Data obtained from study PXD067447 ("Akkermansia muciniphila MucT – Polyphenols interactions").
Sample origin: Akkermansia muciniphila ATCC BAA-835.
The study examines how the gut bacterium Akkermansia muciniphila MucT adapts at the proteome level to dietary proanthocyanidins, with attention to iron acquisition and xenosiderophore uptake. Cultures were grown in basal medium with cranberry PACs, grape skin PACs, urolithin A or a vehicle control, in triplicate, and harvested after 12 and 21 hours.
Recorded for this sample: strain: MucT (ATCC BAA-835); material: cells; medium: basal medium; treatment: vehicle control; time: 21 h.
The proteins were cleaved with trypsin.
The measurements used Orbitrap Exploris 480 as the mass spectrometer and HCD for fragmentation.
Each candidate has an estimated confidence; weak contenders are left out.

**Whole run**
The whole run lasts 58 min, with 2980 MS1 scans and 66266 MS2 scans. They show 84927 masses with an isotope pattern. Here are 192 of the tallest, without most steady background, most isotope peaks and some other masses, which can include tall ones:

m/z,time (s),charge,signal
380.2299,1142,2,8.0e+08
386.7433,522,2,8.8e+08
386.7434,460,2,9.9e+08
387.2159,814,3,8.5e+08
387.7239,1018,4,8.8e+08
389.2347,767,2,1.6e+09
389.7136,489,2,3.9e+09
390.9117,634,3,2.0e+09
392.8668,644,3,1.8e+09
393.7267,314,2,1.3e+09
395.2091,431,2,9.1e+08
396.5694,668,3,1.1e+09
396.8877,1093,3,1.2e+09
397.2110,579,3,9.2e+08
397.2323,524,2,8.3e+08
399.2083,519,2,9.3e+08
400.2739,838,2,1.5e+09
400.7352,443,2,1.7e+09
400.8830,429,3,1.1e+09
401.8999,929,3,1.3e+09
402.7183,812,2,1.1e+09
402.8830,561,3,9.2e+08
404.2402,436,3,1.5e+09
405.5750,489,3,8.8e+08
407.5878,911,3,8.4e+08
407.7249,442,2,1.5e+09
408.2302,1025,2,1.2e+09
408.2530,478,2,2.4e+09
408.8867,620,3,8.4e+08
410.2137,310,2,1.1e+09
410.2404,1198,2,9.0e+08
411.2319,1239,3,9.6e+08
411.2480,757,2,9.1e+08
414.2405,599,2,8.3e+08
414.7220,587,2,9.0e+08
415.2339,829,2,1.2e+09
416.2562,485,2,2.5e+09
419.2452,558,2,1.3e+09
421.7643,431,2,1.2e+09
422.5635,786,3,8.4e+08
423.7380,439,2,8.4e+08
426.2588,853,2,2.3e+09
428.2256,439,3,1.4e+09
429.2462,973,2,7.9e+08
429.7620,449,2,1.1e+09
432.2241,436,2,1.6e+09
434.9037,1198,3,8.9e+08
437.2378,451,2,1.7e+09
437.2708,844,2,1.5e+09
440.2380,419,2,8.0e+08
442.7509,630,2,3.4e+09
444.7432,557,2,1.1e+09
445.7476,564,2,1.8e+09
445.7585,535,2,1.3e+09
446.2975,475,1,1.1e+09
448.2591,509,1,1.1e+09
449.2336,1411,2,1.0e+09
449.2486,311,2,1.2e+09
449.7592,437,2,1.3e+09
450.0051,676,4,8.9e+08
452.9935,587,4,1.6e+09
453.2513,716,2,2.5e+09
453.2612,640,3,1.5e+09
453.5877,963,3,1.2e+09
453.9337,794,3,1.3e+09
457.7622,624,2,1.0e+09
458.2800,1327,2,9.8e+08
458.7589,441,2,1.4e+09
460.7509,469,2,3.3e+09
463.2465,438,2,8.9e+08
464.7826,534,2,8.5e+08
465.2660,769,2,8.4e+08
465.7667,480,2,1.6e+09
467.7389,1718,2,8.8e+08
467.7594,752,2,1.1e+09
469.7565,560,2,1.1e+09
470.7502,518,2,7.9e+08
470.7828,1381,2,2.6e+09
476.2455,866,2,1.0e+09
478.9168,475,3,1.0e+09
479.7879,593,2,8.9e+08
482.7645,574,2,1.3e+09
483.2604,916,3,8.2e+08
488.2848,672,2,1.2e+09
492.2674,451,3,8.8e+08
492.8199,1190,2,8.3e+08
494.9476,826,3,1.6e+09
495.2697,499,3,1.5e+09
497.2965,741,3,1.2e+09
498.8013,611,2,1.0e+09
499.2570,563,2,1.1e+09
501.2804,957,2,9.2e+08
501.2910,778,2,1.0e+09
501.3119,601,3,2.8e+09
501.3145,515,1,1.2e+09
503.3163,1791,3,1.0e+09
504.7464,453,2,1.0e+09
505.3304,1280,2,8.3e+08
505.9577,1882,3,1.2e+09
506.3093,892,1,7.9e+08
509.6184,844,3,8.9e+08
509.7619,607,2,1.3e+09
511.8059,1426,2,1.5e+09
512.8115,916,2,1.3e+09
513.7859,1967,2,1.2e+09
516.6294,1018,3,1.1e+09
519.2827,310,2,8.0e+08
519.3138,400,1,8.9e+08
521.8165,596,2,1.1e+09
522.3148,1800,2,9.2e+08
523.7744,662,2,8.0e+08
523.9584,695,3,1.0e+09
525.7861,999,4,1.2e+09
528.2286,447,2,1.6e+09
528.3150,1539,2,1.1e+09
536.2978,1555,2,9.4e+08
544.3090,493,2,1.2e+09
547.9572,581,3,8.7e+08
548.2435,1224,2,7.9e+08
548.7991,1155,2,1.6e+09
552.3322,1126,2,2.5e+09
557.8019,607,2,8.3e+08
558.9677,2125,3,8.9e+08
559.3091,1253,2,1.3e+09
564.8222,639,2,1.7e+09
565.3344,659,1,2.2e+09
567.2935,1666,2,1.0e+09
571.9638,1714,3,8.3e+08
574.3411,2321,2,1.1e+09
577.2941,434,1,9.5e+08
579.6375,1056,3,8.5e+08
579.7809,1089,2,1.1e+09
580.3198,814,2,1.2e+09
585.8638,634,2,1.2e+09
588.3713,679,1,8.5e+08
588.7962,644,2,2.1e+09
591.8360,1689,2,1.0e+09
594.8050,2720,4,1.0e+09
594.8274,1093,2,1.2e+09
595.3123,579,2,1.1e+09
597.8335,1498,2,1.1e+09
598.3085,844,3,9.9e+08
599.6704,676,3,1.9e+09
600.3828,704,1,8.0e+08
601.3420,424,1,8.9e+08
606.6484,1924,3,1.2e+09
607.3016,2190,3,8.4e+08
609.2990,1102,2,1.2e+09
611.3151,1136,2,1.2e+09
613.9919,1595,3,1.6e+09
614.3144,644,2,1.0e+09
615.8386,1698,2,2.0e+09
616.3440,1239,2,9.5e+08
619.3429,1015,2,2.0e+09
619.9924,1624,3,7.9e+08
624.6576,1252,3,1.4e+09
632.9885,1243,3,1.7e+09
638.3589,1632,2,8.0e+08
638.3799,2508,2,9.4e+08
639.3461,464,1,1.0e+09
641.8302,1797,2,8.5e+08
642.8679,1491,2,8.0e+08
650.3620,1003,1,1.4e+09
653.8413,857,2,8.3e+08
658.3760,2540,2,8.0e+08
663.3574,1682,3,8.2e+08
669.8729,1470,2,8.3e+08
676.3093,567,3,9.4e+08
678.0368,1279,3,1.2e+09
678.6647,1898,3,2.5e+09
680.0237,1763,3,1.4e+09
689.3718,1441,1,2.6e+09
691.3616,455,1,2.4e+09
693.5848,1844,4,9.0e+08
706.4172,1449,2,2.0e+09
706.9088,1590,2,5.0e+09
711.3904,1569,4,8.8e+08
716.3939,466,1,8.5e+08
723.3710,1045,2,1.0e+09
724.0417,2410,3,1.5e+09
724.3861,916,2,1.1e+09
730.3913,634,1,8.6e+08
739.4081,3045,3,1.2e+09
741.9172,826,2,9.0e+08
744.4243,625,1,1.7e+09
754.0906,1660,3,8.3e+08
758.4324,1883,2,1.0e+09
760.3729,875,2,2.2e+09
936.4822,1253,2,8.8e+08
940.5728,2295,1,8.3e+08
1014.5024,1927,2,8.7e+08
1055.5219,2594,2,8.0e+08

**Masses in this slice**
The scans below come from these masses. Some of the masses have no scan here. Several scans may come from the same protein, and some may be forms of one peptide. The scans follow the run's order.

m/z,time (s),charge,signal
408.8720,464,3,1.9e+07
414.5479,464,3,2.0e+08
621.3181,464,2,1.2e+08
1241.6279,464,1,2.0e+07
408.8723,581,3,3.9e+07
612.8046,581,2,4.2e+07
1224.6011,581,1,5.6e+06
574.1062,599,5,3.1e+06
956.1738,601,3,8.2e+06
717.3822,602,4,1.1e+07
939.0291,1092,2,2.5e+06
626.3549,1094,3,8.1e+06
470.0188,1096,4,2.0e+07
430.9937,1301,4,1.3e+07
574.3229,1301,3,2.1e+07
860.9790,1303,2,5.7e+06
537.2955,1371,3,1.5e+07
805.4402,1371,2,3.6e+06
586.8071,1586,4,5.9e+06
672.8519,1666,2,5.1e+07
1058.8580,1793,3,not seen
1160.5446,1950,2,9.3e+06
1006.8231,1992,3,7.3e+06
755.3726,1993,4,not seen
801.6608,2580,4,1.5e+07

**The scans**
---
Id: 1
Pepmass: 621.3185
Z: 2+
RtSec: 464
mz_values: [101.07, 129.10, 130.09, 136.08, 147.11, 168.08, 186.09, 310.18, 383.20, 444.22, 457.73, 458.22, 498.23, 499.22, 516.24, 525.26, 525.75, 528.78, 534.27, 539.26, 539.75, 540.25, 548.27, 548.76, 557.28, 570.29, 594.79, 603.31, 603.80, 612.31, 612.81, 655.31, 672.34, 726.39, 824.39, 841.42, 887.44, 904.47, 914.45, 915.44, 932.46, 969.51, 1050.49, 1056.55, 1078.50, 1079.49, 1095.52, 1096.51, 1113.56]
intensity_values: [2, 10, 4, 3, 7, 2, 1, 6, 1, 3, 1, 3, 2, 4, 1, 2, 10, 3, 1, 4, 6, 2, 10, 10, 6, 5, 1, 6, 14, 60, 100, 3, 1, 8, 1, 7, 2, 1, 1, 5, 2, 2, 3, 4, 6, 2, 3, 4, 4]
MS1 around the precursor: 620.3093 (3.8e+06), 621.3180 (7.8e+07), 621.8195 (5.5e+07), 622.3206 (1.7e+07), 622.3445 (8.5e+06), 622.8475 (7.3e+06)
Identified fragments: y1 at 147.11 | y2 at 310.18 | y4 at 570.29 | y5 at 726.39 | y6 at 841.42 | y7 at 969.51 | y8 at 1056.55 | y8++ at 528.78 | y9 at 1113.56 | y9++ at 557.28 | b2 at 186.09 | b5 at 516.24 | b6 at 672.34 | b8 at 932.46 | b9 at 1095.52 | b9++ at 548.27 | y1-H2O at 129.10 | y1-NH3 at 130.09 | y6-NH3 at 824.39 | b2-H2O at 168.08 | b4-H2O at 383.20 | b5-H2O at 498.23 | b5-NH3 at 499.22 | b6-NH3 at 655.31 | b8-H2O at 914.45 | b8-NH3 at 915.44 | b8-H2O++ at 457.73 | b8-NH3++ at 458.22 | b9-NH3 at 1078.50 | b9-H2O++ at 539.26 | b9-NH3++ at 539.75 | a1 at 101.07 | a8 at 904.47 | precursor-H2O++ at 612.31 | precursor-NH3++ at 612.81 | immonium Y at 136.08
Sequences that fit:
- QGSKDRPYYK [99%]

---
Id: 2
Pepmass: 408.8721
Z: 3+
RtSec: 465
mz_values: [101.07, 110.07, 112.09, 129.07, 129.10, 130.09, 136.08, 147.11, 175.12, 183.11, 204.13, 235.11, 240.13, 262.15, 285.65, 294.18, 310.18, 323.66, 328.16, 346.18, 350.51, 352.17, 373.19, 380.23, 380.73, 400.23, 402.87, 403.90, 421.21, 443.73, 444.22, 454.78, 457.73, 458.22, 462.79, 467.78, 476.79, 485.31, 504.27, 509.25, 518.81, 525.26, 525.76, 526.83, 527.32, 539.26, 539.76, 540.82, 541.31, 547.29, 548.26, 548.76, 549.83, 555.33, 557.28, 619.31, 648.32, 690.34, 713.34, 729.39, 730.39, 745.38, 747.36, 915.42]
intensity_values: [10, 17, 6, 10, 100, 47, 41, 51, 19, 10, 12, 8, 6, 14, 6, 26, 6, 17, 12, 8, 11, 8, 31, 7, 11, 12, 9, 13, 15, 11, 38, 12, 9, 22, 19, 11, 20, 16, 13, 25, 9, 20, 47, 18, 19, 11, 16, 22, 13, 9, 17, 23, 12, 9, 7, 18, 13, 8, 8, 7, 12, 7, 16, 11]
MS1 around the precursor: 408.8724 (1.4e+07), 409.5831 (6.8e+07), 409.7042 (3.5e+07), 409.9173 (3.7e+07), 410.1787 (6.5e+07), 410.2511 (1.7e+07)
Compared with scan 1, this peptide measures about 17.03 Da lighter. Recurring here: scan 1's y1, y2 and y9++. Moved by the same mass, divided by the ion's charge: scan 1's b8 to 915.42, b9++ to 539.76.
Identified fragments: y1 at 147.11 | y2 at 310.18 | y4++ at 285.65 | y6++ at 421.21 | y9++ at 557.28 | b6++ at 328.16 | b8 at 915.42 | b8++ at 458.22 | b9++ at 539.76 | y1-H2O at 129.10 | y1-NH3 at 130.09 | precursor-H2O+++ at 402.87 | internal-KDR at 400.23 | immonium Q at 101.07 | immonium R-NH3 at 112.09 | immonium Y at 136.08
Sequences that fit:
- [-17.0265]-QGSKDRPYYK [99%]
Probable co-eluting peptide: AGADTVER/2 at m/z 409.70, with b2 at 129.07 | y1 at 175.12 | y4 at 504.27 | y5 at 619.31 | y6 at 690.34 | y7 at 747.36

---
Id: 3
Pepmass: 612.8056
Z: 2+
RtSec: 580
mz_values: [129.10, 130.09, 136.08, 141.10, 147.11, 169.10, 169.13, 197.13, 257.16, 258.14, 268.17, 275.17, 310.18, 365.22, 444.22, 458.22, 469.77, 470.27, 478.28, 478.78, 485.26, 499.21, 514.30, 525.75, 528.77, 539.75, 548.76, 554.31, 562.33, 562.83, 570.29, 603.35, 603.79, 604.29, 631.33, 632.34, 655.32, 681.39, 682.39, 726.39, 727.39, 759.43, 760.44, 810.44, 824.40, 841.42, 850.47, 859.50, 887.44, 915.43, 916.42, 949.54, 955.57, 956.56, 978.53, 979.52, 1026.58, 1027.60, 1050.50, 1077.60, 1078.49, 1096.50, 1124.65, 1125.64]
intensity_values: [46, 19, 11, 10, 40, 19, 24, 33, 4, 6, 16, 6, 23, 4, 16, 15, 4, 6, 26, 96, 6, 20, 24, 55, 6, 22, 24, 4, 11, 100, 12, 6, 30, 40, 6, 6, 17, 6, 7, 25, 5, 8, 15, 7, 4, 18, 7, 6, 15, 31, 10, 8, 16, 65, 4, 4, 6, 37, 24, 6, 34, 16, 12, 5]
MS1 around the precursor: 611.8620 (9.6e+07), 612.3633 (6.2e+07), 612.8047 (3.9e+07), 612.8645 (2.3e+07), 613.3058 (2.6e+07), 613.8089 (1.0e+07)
Same neutral mass as scan 2, at another charge, but 2 min later. Recurring here: scan 2's b8, b8++, b9++, y1 and y2.
Identified fragments: y1 at 147.11 | y2 at 310.18 | y4 at 570.29 | y5 at 726.39 | y6 at 841.42 | y7++ at 485.26 | y8++ at 528.77 | b5 at 499.21 | b6 at 655.32 | b8 at 915.43 | b8++ at 458.22 | b9 at 1078.49 | b9++ at 539.75 | y1-H2O at 129.10 | y1-NH3 at 130.09 | y6-NH3 at 824.40 | a9 at 1050.50 | precursor-H2O++ at 603.79 | precursor-NH3++ at 604.29 | immonium Y at 136.08
Sequences that fit:
- [-17.0265]-QGSKDRPYYK [99%]

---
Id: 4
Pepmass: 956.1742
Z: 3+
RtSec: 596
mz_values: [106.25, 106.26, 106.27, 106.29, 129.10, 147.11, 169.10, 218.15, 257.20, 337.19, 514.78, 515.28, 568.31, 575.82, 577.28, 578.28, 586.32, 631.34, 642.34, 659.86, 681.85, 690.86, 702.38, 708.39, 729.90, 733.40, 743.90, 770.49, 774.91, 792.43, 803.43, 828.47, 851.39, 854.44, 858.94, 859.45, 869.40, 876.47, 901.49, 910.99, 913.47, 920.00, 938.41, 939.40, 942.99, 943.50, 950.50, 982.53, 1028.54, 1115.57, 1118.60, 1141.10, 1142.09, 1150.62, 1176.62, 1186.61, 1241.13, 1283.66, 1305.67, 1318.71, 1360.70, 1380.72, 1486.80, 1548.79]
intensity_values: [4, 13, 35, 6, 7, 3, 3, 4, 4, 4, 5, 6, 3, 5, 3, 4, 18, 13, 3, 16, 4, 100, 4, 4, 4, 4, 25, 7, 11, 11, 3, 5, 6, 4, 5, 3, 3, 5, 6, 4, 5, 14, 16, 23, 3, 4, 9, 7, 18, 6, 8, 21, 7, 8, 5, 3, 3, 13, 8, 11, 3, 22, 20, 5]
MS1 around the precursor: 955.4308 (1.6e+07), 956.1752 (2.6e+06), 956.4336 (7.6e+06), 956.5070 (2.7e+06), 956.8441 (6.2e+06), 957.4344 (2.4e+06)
Identified fragments: y1 at 147.11 | y2 at 218.15 | y7 at 631.34 | y8 at 702.38 | y9 at 803.43 | y11 at 1028.54 | y11++ at 514.78 | y12 at 1115.57 | y13 at 1186.61 | y14 at 1283.66 | y14++ at 642.34 | y15 at 1380.72 | y15++ at 690.86 | y17 at 1548.79 | y17++ at 774.91 | y19++ at 858.94 | y21++ at 942.99 | y25++ at 1141.10 | y26++ at 1176.62 | y27++ at 1241.13 | y28++ at 1305.67 | b2 at 257.20 | b2++ at 129.10 | b4 at 515.28 | b5 at 586.32 | b8 at 854.44 | b9 at 982.53 | b11 at 1150.62 | b11++ at 575.82 | b13 at 1318.71 | b13++ at 659.86 | b14++ at 708.39 | b15 at 1486.80 | b15++ at 743.90 | b16++ at 792.43 | b18++ at 876.47 | b19++ at 920.00 | b23++ at 1118.60 | b29++ at 1360.70 | y10-H2O at 913.47 | y15-H2O++ at 681.85 | b5-H2O at 568.31 | b19-H2O++ at 910.99 | precursor-NH3+++ at 950.50 | internal-AP at 169.10 | internal-PAPA at 337.19 | y21++ isotope at 943.50
Sequences that fit:
- KKEEAPGNKPAPAPAPPASPQTAPASSAAK [99%]

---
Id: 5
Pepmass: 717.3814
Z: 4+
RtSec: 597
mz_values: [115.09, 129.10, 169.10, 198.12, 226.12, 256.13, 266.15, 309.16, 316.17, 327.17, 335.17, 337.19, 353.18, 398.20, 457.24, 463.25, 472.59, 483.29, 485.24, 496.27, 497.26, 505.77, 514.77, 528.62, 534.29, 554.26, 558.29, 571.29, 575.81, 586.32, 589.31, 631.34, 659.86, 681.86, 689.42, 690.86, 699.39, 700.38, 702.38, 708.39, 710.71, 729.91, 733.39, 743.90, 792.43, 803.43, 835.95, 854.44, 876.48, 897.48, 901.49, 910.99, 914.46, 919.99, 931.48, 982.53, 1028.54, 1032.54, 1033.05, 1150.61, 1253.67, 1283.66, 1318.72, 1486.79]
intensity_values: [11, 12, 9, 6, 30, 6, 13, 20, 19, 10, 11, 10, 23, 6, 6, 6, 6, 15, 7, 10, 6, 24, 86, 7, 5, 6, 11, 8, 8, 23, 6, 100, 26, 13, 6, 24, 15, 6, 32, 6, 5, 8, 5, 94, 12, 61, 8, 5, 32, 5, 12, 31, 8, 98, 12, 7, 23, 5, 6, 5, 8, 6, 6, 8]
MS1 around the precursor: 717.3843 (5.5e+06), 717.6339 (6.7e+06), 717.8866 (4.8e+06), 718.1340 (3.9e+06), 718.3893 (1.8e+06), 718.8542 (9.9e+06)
The same neutral mass as scan 4, at another charge and at about the same time. The peaks in common include scan 4's b19++, y7, y8, y9, y11, y11++, y14 and y15++.
Identified fragments: y5 at 463.25 | y6 at 534.29 | y7 at 631.34 | y7++ at 316.17 | y8 at 702.38 | y9 at 803.43 | y10 at 931.48 | y11 at 1028.54 | y11++ at 514.77 | y12++ at 558.29 | y14 at 1283.66 | y15++ at 690.86 | b2++ at 129.10 | b5 at 586.32 | b8 at 854.44 | b9 at 982.53 | b11 at 1150.61 | b11++ at 575.81 | b13 at 1318.72 | b13++ at 659.86 | b14++ at 708.39 | b14+++ at 472.59 | b15 at 1486.79 | b15++ at 743.90 | b15+++ at 496.27 | b16++ at 792.43 | b16+++ at 528.62 | b18++ at 876.48 | b19++ at 919.99 | y10-NH3 at 914.46 | y10-H2O++ at 457.24 | y11-H2O++ at 505.77 | y15-H2O++ at 681.86 | b19-H2O++ at 910.99 | internal-AP at 169.10 | internal-PQ-CO at 198.12 | internal-PQ at 226.12 | internal-PAS at 256.13 | internal-PAP at 266.15 | internal-PQT-H2O at 309.16 | internal-PQT at 327.17 | internal-PAPA at 337.19 | internal-PPAS at 353.18 | internal-PQTA at 398.20 | internal-PASSAA at 485.24
Sequences that fit:
- KKEEAPGNKPAPAPAPPASPQTAPASSAAK [99%]

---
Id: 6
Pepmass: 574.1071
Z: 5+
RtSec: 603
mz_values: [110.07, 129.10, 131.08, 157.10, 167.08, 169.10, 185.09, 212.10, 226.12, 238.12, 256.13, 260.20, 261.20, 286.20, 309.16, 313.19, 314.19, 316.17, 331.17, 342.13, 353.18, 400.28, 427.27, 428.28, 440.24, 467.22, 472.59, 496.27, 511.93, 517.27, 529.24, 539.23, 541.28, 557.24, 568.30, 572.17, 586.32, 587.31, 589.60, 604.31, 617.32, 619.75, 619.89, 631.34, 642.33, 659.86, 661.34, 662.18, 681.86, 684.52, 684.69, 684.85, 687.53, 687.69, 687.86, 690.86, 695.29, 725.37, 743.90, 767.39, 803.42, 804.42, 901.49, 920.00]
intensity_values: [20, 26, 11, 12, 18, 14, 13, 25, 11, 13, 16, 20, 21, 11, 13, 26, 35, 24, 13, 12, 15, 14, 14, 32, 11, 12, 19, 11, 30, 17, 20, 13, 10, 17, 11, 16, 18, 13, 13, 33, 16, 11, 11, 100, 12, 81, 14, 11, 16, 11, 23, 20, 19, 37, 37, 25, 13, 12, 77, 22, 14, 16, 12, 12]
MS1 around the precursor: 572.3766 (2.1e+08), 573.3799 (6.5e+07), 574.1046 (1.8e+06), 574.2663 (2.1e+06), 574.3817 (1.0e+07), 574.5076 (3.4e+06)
The same neutral mass as scan 4, at another charge and at about the same time. Recurring here: scan 4's b5, b13++, b15++, b19++, y7, y9, y14++ and y15++.
Identified fragments: y7 at 631.34 | y7++ at 316.17 | y9 at 803.42 | y14++ at 642.33 | y15++ at 690.86 | b2++ at 129.10 | b5 at 586.32 | b13++ at 659.86 | b13+++ at 440.24 | b14+++ at 472.59 | b15++ at 743.90 | b15+++ at 496.27 | b19++ at 920.00 | y15-H2O++ at 681.86 | b5-H2O at 568.30 | internal-APG at 226.12 | internal-PAS-H2O at 238.12 | internal-PAS at 256.13 | internal-PPAS at 353.18
Sequences that fit:
- KKEEAPGNKPAPAPAPPASPQTAPASSAAK [90%]

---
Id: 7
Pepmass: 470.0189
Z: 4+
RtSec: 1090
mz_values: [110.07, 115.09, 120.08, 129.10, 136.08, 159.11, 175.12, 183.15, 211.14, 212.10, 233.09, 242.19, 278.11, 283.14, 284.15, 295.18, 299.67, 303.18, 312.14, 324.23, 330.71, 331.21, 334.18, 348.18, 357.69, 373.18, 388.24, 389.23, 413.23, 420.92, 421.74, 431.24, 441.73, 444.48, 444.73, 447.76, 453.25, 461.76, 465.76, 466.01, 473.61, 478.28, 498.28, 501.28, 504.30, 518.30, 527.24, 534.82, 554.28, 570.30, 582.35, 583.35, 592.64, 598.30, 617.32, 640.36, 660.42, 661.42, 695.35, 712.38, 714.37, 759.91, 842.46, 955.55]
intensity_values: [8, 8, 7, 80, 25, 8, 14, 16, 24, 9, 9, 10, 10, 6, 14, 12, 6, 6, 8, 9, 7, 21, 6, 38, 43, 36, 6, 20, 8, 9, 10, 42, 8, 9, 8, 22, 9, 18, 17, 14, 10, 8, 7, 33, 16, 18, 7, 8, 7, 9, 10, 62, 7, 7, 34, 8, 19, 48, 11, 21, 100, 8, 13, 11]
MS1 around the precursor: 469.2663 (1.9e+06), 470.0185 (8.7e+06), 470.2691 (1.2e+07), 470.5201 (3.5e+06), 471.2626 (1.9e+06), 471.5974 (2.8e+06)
Identified fragments: y1 at 175.12 | y2 at 303.18 | y3 at 431.24 | y4 at 617.32 | y5 at 714.37 | y5++ at 357.69 | y6 at 842.46 | y6++ at 421.74 | y7 at 955.55 | y7++ at 478.28 | y8++ at 534.82 | y9++ at 583.35 | y9+++ at 389.23 | y10++ at 640.36 | b3 at 373.18 | b4 at 501.28 | b5++ at 299.67 | b6 at 712.38 | b8++ at 461.76 | b9++ at 518.30 | b10++ at 582.35 | b11+++ at 420.92 | y3-H2O at 413.23 | b6-NH3 at 695.35 | b6-NH3++ at 348.18 | b8-NH3++ at 453.25 | precursor-NH3++++ at 465.76 | internal-PL-CO at 183.15 | internal-PL at 211.14 | internal-PN at 212.10 | internal-LK at 242.19 | internal-PLL at 324.23 | precursor-NH3++++ isotope at 466.01
Sequences that fit:
- RTDKPNPLLKPWQQR [99%]

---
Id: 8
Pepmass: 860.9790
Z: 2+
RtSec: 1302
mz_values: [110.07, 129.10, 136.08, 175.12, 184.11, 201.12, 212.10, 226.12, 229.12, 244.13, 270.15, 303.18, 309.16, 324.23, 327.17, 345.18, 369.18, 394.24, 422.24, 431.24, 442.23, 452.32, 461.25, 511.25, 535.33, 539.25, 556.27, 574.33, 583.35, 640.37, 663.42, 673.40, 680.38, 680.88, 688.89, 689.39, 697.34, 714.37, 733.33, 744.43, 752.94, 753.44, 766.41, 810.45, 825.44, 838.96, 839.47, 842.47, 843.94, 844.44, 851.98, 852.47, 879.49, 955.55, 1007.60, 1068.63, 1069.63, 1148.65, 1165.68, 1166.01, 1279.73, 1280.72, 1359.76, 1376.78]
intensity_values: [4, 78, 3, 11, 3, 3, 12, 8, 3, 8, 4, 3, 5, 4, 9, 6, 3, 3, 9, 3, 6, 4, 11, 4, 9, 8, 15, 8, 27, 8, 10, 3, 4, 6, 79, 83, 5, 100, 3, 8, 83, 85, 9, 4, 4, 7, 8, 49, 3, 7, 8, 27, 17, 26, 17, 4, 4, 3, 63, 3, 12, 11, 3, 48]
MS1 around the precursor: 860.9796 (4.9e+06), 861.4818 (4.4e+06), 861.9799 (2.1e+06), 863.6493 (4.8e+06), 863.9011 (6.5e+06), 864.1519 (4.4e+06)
Compared with scan 7, the neutral mass is about 156.10 Da lighter. Shared peaks include scan 7's y1, y2, y3, y5, y6, y7, y9++ and y10++. Shifted by that mass: that scan's b4 to 345.18 (b3 here), b6 to 556.27 (b5 here).
Identified fragments: y1 at 175.12 | y2 at 303.18 | y3 at 431.24 | y5 at 714.37 | y6 at 842.47 | y7 at 955.55 | y8 at 1068.63 | y9 at 1165.68 | y9++ at 583.35 | y10 at 1279.73 | y10++ at 640.37 | y11 at 1376.78 | y11++ at 688.89 | y12++ at 752.94 | y13++ at 810.45 | b3 at 345.18 | b4 at 442.23 | b5 at 556.27 | b7 at 766.41 | b8 at 879.49 | b9 at 1007.60 | y5-NH3 at 697.34 | y6-NH3 at 825.44 | y9-NH3 at 1148.65 | y11-NH3 at 1359.76 | y11-NH3++ at 680.38 | y12-NH3++ at 744.43 | b3-H2O at 327.17 | b5-NH3 at 539.25 | precursor-H2O++ at 851.98 | internal-PN-CO at 184.11 | internal-PN at 212.10 | internal-DK at 244.13 | internal-PNP at 309.16 | internal-PLL at 324.23 | internal-PNPL at 422.24 | internal-PLLK at 452.32 | internal-PNPLL at 535.33 | internal-PNPLLK at 663.42 | y11-NH3++ isotope at 680.88 | y11++ isotope at 689.39 | y12++ isotope at 753.44 | y8 isotope at 1069.63
Sequences that fit:
- TDKPNPLLKPWQQR [99%]

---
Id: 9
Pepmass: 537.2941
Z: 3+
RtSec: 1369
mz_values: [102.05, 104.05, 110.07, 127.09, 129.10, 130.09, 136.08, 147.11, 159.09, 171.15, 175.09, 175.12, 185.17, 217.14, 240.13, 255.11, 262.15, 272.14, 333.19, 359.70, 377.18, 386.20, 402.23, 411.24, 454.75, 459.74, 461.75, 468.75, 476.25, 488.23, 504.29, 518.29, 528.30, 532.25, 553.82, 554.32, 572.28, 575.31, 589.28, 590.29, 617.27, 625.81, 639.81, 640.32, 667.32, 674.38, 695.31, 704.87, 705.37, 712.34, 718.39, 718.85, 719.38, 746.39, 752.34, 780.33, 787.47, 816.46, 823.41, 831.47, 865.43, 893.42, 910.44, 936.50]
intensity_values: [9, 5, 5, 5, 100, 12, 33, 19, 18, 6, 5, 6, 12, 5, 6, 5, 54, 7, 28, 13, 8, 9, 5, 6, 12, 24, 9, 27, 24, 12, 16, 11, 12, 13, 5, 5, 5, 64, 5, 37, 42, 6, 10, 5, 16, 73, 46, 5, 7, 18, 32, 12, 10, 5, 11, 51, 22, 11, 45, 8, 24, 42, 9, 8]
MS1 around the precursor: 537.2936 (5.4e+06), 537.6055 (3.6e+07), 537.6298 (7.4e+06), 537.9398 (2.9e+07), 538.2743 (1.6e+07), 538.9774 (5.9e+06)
Identified fragments: y1 at 175.12 | y2 at 262.15 | y3 at 377.18 | y4 at 476.25 | y5 at 575.31 | y6 at 674.38 | y7 at 787.47 | b2 at 272.14 | b4 at 532.25 | b5 at 695.31 | b6 at 823.41 | b7 at 936.50 | b7++ at 468.75 | b8++ at 518.29 | b12++ at 718.39 | b2-NH3 at 255.11 | b7-H2O++ at 459.74 | a5 at 667.32 | immonium Y at 136.08
Sequences that fit:
- DRPYYKIVVVDSR [99%]
Probable co-eluting peptide: RAMEEYIKGAEWK/3 at m/z 537.61, with y1 at 147.11 | y2 at 333.19 | b4 at 488.23 | y5 at 590.29 | b5 at 617.27 | b6 at 780.33 | y7 at 831.47 | b7 at 893.42

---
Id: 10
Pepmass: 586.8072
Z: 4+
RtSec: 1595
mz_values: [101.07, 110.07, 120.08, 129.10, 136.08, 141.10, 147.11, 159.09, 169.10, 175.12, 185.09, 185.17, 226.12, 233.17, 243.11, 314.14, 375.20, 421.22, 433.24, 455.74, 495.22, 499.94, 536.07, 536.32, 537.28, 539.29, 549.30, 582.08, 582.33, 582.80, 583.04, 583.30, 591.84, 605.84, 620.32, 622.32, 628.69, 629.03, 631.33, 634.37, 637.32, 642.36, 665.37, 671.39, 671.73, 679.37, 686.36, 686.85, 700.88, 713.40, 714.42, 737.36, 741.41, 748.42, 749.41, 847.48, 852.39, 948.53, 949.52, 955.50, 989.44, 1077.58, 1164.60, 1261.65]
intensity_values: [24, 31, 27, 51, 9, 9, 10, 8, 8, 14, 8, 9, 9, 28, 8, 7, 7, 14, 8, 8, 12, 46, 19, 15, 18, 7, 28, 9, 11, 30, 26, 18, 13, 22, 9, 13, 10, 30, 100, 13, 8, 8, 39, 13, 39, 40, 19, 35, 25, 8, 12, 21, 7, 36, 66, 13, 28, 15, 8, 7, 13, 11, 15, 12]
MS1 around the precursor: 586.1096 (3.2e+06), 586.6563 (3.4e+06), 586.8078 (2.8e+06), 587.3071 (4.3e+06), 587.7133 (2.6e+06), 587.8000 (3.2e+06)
Identified fragments: y1 at 147.11 | y5 at 634.37 | y6 at 748.42 | y7 at 847.48 | y8 at 948.53 | y9 at 1077.58 | y9++ at 539.29 | y10 at 1164.60 | y10++ at 582.80 | y11 at 1261.65 | y11++ at 631.33 | y11+++ at 421.22 | b5 at 642.36 | b6 at 713.40 | b9 at 955.50 | y1-H2O at 129.10 | y11-H2O++ at 622.32 | y12-H2O++ at 686.36 | y12-NH3++ at 686.85 | internal-ANG at 243.11 | internal-PSE at 314.14 | immonium Q at 101.07 | immonium W at 159.09
Sequences that fit:
- VDKWLANGAQPSETVNSMIRK [99%]

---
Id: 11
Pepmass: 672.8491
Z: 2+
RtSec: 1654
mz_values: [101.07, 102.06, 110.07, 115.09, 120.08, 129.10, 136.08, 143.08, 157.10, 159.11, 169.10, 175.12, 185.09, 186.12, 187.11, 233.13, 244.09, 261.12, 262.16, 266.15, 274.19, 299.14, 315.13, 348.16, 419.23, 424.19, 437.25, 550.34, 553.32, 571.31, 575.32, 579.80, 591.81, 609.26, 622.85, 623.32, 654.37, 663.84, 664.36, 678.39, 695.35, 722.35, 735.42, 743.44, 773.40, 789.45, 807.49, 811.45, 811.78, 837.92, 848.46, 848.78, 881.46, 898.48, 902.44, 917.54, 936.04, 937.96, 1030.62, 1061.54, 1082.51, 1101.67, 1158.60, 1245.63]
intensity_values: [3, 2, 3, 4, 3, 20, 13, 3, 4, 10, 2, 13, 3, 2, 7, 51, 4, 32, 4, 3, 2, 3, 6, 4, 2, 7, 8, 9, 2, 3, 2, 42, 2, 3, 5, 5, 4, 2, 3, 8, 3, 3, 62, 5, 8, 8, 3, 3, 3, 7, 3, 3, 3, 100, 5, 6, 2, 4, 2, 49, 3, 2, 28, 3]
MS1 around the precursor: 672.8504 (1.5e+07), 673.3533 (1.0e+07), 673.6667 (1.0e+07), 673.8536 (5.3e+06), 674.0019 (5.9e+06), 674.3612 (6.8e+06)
Identified fragments: y1 at 175.12 | y2 at 274.19 | y3 at 437.25 | y4 at 550.34 | y5 at 678.39 | y6 at 735.42 | y7 at 898.48 | y8 at 1061.54 | y9 at 1158.60 | y9++ at 579.80 | y10 at 1245.63 | y10++ at 623.32 | b2 at 187.11 | y7-NH3 at 881.46 | b2-H2O at 169.10 | b3-H2O at 266.15 | a2 at 159.11 | internal-SP-CO at 157.10 | internal-SP at 185.09 | internal-PY-CO at 233.13 | internal-PY at 261.12 | internal-SPY at 348.16 | internal-PYY at 424.19 | internal-PYYGQ at 609.26 | internal-PYYGQI at 722.35 | immonium Q at 101.07 | immonium Y at 136.08
Sequences that fit:
- VSPYYGQIYVR [99%]
Probable co-eluting peptide: DQALKTLTDIAR/2 at m/z 672.88, with b2 at 244.09 | b3 at 315.13 | y5 at 575.32 | y7 at 789.45 | y8 at 917.54 | y9 at 1030.62

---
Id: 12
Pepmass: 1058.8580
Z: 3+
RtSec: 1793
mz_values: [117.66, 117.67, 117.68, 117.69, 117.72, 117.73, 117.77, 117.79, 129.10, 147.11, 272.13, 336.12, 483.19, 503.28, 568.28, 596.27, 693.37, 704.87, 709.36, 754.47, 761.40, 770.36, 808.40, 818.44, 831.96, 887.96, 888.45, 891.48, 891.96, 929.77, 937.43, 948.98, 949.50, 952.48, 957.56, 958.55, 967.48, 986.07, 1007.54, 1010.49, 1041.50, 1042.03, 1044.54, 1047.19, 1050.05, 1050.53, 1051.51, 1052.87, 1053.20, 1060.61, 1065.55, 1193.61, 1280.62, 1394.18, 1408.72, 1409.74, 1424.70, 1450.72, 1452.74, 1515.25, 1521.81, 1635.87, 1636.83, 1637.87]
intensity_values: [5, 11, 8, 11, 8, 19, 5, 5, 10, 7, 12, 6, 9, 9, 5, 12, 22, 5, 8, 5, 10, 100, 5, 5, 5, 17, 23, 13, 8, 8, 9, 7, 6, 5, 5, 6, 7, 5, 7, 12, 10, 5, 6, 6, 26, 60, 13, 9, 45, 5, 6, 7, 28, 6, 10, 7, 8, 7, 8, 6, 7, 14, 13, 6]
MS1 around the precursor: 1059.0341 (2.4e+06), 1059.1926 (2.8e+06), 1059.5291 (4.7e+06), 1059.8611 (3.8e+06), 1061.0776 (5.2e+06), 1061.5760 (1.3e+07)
Identified fragments: y1 at 147.11 | y4 at 503.28 | y14 at 1635.87 | b2 at 272.13 | b6 at 761.40 | b12 at 1424.70 | b13++ at 770.36 | b18++ at 1041.50 | y1-H2O at 129.10 | precursor-NH3+++ at 1053.20
Sequences that fit:
- RDGRYIEQVGSYDPMKEGVNYTINLEK [90%]

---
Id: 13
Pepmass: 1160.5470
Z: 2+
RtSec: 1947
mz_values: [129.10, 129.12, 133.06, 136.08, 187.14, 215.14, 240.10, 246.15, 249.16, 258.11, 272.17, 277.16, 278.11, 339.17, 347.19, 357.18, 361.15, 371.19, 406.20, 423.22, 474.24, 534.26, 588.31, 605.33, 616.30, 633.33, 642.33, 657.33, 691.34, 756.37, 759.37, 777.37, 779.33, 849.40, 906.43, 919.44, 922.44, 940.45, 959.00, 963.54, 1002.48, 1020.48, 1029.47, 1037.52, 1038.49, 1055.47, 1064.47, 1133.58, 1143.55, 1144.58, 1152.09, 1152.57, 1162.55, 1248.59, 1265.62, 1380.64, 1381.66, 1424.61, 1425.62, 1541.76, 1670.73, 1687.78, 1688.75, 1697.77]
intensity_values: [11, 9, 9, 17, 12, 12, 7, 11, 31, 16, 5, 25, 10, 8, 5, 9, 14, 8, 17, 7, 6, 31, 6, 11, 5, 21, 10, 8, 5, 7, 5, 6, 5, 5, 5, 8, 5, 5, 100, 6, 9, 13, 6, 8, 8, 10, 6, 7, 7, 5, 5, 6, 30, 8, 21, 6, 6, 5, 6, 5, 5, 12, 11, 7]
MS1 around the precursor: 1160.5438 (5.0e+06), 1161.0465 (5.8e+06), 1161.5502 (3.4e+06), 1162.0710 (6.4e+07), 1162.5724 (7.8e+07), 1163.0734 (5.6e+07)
Identified fragments: y1 at 133.06 | y2 at 246.15 | y3 at 347.19 | y9 at 1037.52 | y11 at 1265.62 | y12 at 1380.64 | y15 at 1687.78 | b2 at 277.16 | b3 at 406.20 | b4 at 534.26 | b5 at 633.33 | b7 at 777.37 | b8 at 940.45 | b9 at 1055.47 | y11-NH3 at 1248.59 | y15-NH3 at 1670.73 | b5-NH3 at 616.30 | b7-H2O at 759.37 | b8-H2O at 922.44 | b18-NH3++ at 1029.47 | a2 at 249.16 | a5 at 605.33 | internal-IEQ at 371.19 | internal-PMKEGV at 642.33 | immonium Y at 136.08 | y12 isotope at 1381.66
Sequences that fit:
- YIEQVGSYDPMKEGVNYTIN [99%]

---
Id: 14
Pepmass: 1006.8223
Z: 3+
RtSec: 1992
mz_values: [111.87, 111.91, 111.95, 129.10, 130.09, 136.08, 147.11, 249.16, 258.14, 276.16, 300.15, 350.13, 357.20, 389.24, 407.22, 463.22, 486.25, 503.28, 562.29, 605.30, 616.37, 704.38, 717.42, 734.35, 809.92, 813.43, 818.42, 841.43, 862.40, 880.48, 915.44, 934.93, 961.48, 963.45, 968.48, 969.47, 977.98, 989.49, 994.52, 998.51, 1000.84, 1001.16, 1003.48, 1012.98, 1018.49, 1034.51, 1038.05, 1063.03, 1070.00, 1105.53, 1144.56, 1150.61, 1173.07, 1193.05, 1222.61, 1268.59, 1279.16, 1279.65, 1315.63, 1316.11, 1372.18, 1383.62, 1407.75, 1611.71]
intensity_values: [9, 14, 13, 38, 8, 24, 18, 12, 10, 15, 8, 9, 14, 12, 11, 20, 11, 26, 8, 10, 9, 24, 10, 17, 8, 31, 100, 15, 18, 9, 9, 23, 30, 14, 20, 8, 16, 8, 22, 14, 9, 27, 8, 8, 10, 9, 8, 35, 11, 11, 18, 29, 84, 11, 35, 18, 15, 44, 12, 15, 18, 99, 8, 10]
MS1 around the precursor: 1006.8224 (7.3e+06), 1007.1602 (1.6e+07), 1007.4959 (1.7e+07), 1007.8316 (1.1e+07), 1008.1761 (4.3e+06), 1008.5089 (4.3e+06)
Against scan 12, this peptide measures about 156.11 Da lighter. Recurring here: that scan's y1 and y4. Shifted by that mass, divided by the ion's charge: scan 12's b6 to 605.30 (b5 here), b12 to 1268.59 (b11 here), b18++ to 963.45 (b17++ here).
Identified fragments: y1 at 147.11 | y2 at 276.16 | y3 at 389.24 | y4 at 503.28 | y5 at 616.37 | y6 at 717.42 | y7 at 880.48 | y8 at 994.52 | y10 at 1150.61 | y11 at 1279.65 | y12 at 1407.75 | y12++ at 704.38 | y14++ at 818.42 | y25+++ at 968.48 | b5 at 605.30 | b6 at 734.35 | b7 at 862.40 | b8 at 961.48 | b9 at 1018.49 | b10 at 1105.53 | b11 at 1268.59 | b12 at 1383.62 | b14 at 1611.71 | b16++ at 934.93 | b17++ at 963.45 | b18++ at 1012.98 | b19++ at 1070.00 | y1-H2O at 129.10 | y1-NH3 at 130.09 | y2-H2O at 258.14 | y14-NH3++ at 809.92 | b21-H2O++ at 1193.05 | precursor-NH3+++ at 1001.16 | internal-PMK at 357.20 | immonium Y at 136.08
Sequences that fit:
- DGRYIEQVGSYDPMKEGVNYTINLEK [99%]

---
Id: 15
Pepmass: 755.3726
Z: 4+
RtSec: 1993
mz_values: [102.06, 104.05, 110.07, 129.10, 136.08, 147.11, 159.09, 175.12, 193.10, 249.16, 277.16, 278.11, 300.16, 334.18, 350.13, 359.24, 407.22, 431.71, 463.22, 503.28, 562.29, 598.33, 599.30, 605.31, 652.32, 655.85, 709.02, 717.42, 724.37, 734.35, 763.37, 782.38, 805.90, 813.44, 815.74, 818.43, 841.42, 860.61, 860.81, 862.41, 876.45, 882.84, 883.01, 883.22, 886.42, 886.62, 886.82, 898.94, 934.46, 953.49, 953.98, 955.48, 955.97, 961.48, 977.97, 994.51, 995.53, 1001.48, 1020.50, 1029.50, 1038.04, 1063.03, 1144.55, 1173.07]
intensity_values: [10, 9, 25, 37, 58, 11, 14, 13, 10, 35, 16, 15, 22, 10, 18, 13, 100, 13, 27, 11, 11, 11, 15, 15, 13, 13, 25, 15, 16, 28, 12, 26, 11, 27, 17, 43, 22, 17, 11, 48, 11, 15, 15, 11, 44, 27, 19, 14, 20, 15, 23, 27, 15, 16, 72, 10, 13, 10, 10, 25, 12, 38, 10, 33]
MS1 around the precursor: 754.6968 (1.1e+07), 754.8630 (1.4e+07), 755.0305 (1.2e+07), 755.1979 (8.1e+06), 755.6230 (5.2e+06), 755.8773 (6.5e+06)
The same neutral mass as scan 14, at another charge and at about the same time. The peaks in common include that scan's b6, b7, b8, y1, y4, y6, y8 and y14++.
Identified fragments: y1 at 147.11 | y4 at 503.28 | y6 at 717.42 | y8 at 994.51 | y14++ at 818.43 | y18++ at 1029.50 | b5 at 605.31 | b6 at 734.35 | b7 at 862.41 | b7++ at 431.71 | b8 at 961.48 | y1-H2O at 129.10 | y18-H2O++ at 1020.50 | b9-NH3 at 1001.48 | immonium E at 102.06 | immonium M at 104.05 | immonium Y at 136.08
Sequences that fit:
- DGRYIEQVGSYDPMKEGVNYTINLEK [90%]

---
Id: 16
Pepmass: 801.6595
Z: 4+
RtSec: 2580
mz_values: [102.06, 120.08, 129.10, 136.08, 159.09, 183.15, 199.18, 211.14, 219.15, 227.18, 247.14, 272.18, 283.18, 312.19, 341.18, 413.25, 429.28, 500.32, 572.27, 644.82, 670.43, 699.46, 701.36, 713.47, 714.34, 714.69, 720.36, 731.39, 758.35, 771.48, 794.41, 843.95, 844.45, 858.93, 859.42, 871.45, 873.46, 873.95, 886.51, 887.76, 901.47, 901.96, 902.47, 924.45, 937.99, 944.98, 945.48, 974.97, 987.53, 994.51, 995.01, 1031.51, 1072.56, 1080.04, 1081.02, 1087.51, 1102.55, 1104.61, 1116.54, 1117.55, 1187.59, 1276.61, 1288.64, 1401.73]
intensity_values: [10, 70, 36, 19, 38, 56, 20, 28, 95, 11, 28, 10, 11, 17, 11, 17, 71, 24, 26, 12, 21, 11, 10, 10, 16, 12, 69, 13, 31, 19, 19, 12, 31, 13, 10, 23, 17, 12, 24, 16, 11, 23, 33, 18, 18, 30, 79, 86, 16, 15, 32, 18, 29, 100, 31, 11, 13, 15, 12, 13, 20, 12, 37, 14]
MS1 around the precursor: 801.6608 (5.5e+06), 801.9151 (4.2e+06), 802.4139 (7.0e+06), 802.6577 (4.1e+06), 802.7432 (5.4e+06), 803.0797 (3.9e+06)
Identified fragments: y6 at 713.47 | y16++ at 844.45 | y17++ at 901.96 | y18++ at 945.48 | y19++ at 995.01 | b2 at 227.18 | b3 at 413.25 | b9 at 1116.54 | b12 at 1401.73 | y1-H2O at 129.10 | a2 at 199.18 | immonium E at 102.06 | immonium W at 159.09 | y17++ isotope at 902.47 | b9 isotope at 1117.55
Sequences that fit:
- LLWLQSEMDVVSDGSDGDR[+0.9840]LAAMPDKILK [15%]
- LLWLQSEMDVVSDGSDGDRLAAMPDKILK as its M+1 isotope [10%]
The 1 Da shift has two readings: isotope or deamidation.

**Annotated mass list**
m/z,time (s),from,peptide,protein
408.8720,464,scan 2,[-17.0265]-QGSKDRPYYK,rpsP
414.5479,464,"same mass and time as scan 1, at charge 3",QGSKDRPYYK,rpsP
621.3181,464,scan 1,QGSKDRPYYK,rpsP
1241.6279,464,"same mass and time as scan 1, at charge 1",QGSKDRPYYK,rpsP
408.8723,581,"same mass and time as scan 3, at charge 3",[-17.0265]-QGSKDRPYYK,rpsP
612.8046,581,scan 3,[-17.0265]-QGSKDRPYYK,rpsP
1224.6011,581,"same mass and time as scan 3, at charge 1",[-17.0265]-QGSKDRPYYK,rpsP
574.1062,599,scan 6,KKEEAPGNKPAPAPAPPASPQTAPASSAAK,Uncharacterized protein (B2UMZ7)
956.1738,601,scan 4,KKEEAPGNKPAPAPAPPASPQTAPASSAAK,Uncharacterized protein (B2UMZ7)
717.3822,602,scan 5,KKEEAPGNKPAPAPAPPASPQTAPASSAAK,Uncharacterized protein (B2UMZ7)
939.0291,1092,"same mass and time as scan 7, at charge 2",RTDKPNPLLKPWQQR,Uncharacterized protein (B2UMZ7)
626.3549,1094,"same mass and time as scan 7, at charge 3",RTDKPNPLLKPWQQR,Uncharacterized protein (B2UMZ7)
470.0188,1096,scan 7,RTDKPNPLLKPWQQR,Uncharacterized protein (B2UMZ7)
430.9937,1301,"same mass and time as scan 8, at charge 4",TDKPNPLLKPWQQR,Uncharacterized protein (B2UMZ7)
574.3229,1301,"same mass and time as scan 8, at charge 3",TDKPNPLLKPWQQR,Uncharacterized protein (B2UMZ7)
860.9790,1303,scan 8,TDKPNPLLKPWQQR,Uncharacterized protein (B2UMZ7)
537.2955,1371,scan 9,DRPYYKIVVVDSR,rpsP
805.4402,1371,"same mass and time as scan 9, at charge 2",DRPYYKIVVVDSR,rpsP
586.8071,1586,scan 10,VDKWLANGAQPSETVNSMIRK,rpsP
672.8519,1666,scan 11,VSPYYGQIYVR,Uncharacterized protein (B2UMZ7)
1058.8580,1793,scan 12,RDGRYIEQVGSYDPMKEGVNYTINLEK,rpsP
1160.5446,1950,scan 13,YIEQVGSYDPMKEGVNYTIN,rpsP
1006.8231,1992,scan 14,DGRYIEQVGSYDPMKEGVNYTINLEK,rpsP
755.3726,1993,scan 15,DGRYIEQVGSYDPMKEGVNYTINLEK,rpsP
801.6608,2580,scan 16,LLWLQSEMDVVSDGSDGDR[+0.9840]LAAMPDKILK (only a guess),"Uncharacterized protein (B2UMZ7), if the peptide is right"

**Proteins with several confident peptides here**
- Scans 1, 2, 3, 9, 10, 12, 13, 14 and 15: 6 peptides of Small ribosomal subunit protein bS16 (rpsP, B2UMG5). These scans cover residues 10-26 and 29-76 of its 80 residues.
- Scans 4, 5, 6, 7, 8 and 11: 4 peptides of Uncharacterized protein (Amuc_0364, B2UMZ7). These scans cover residues 199-209, 291-305 and 494-523 of its 526 residues. Scan 16 may belong here too.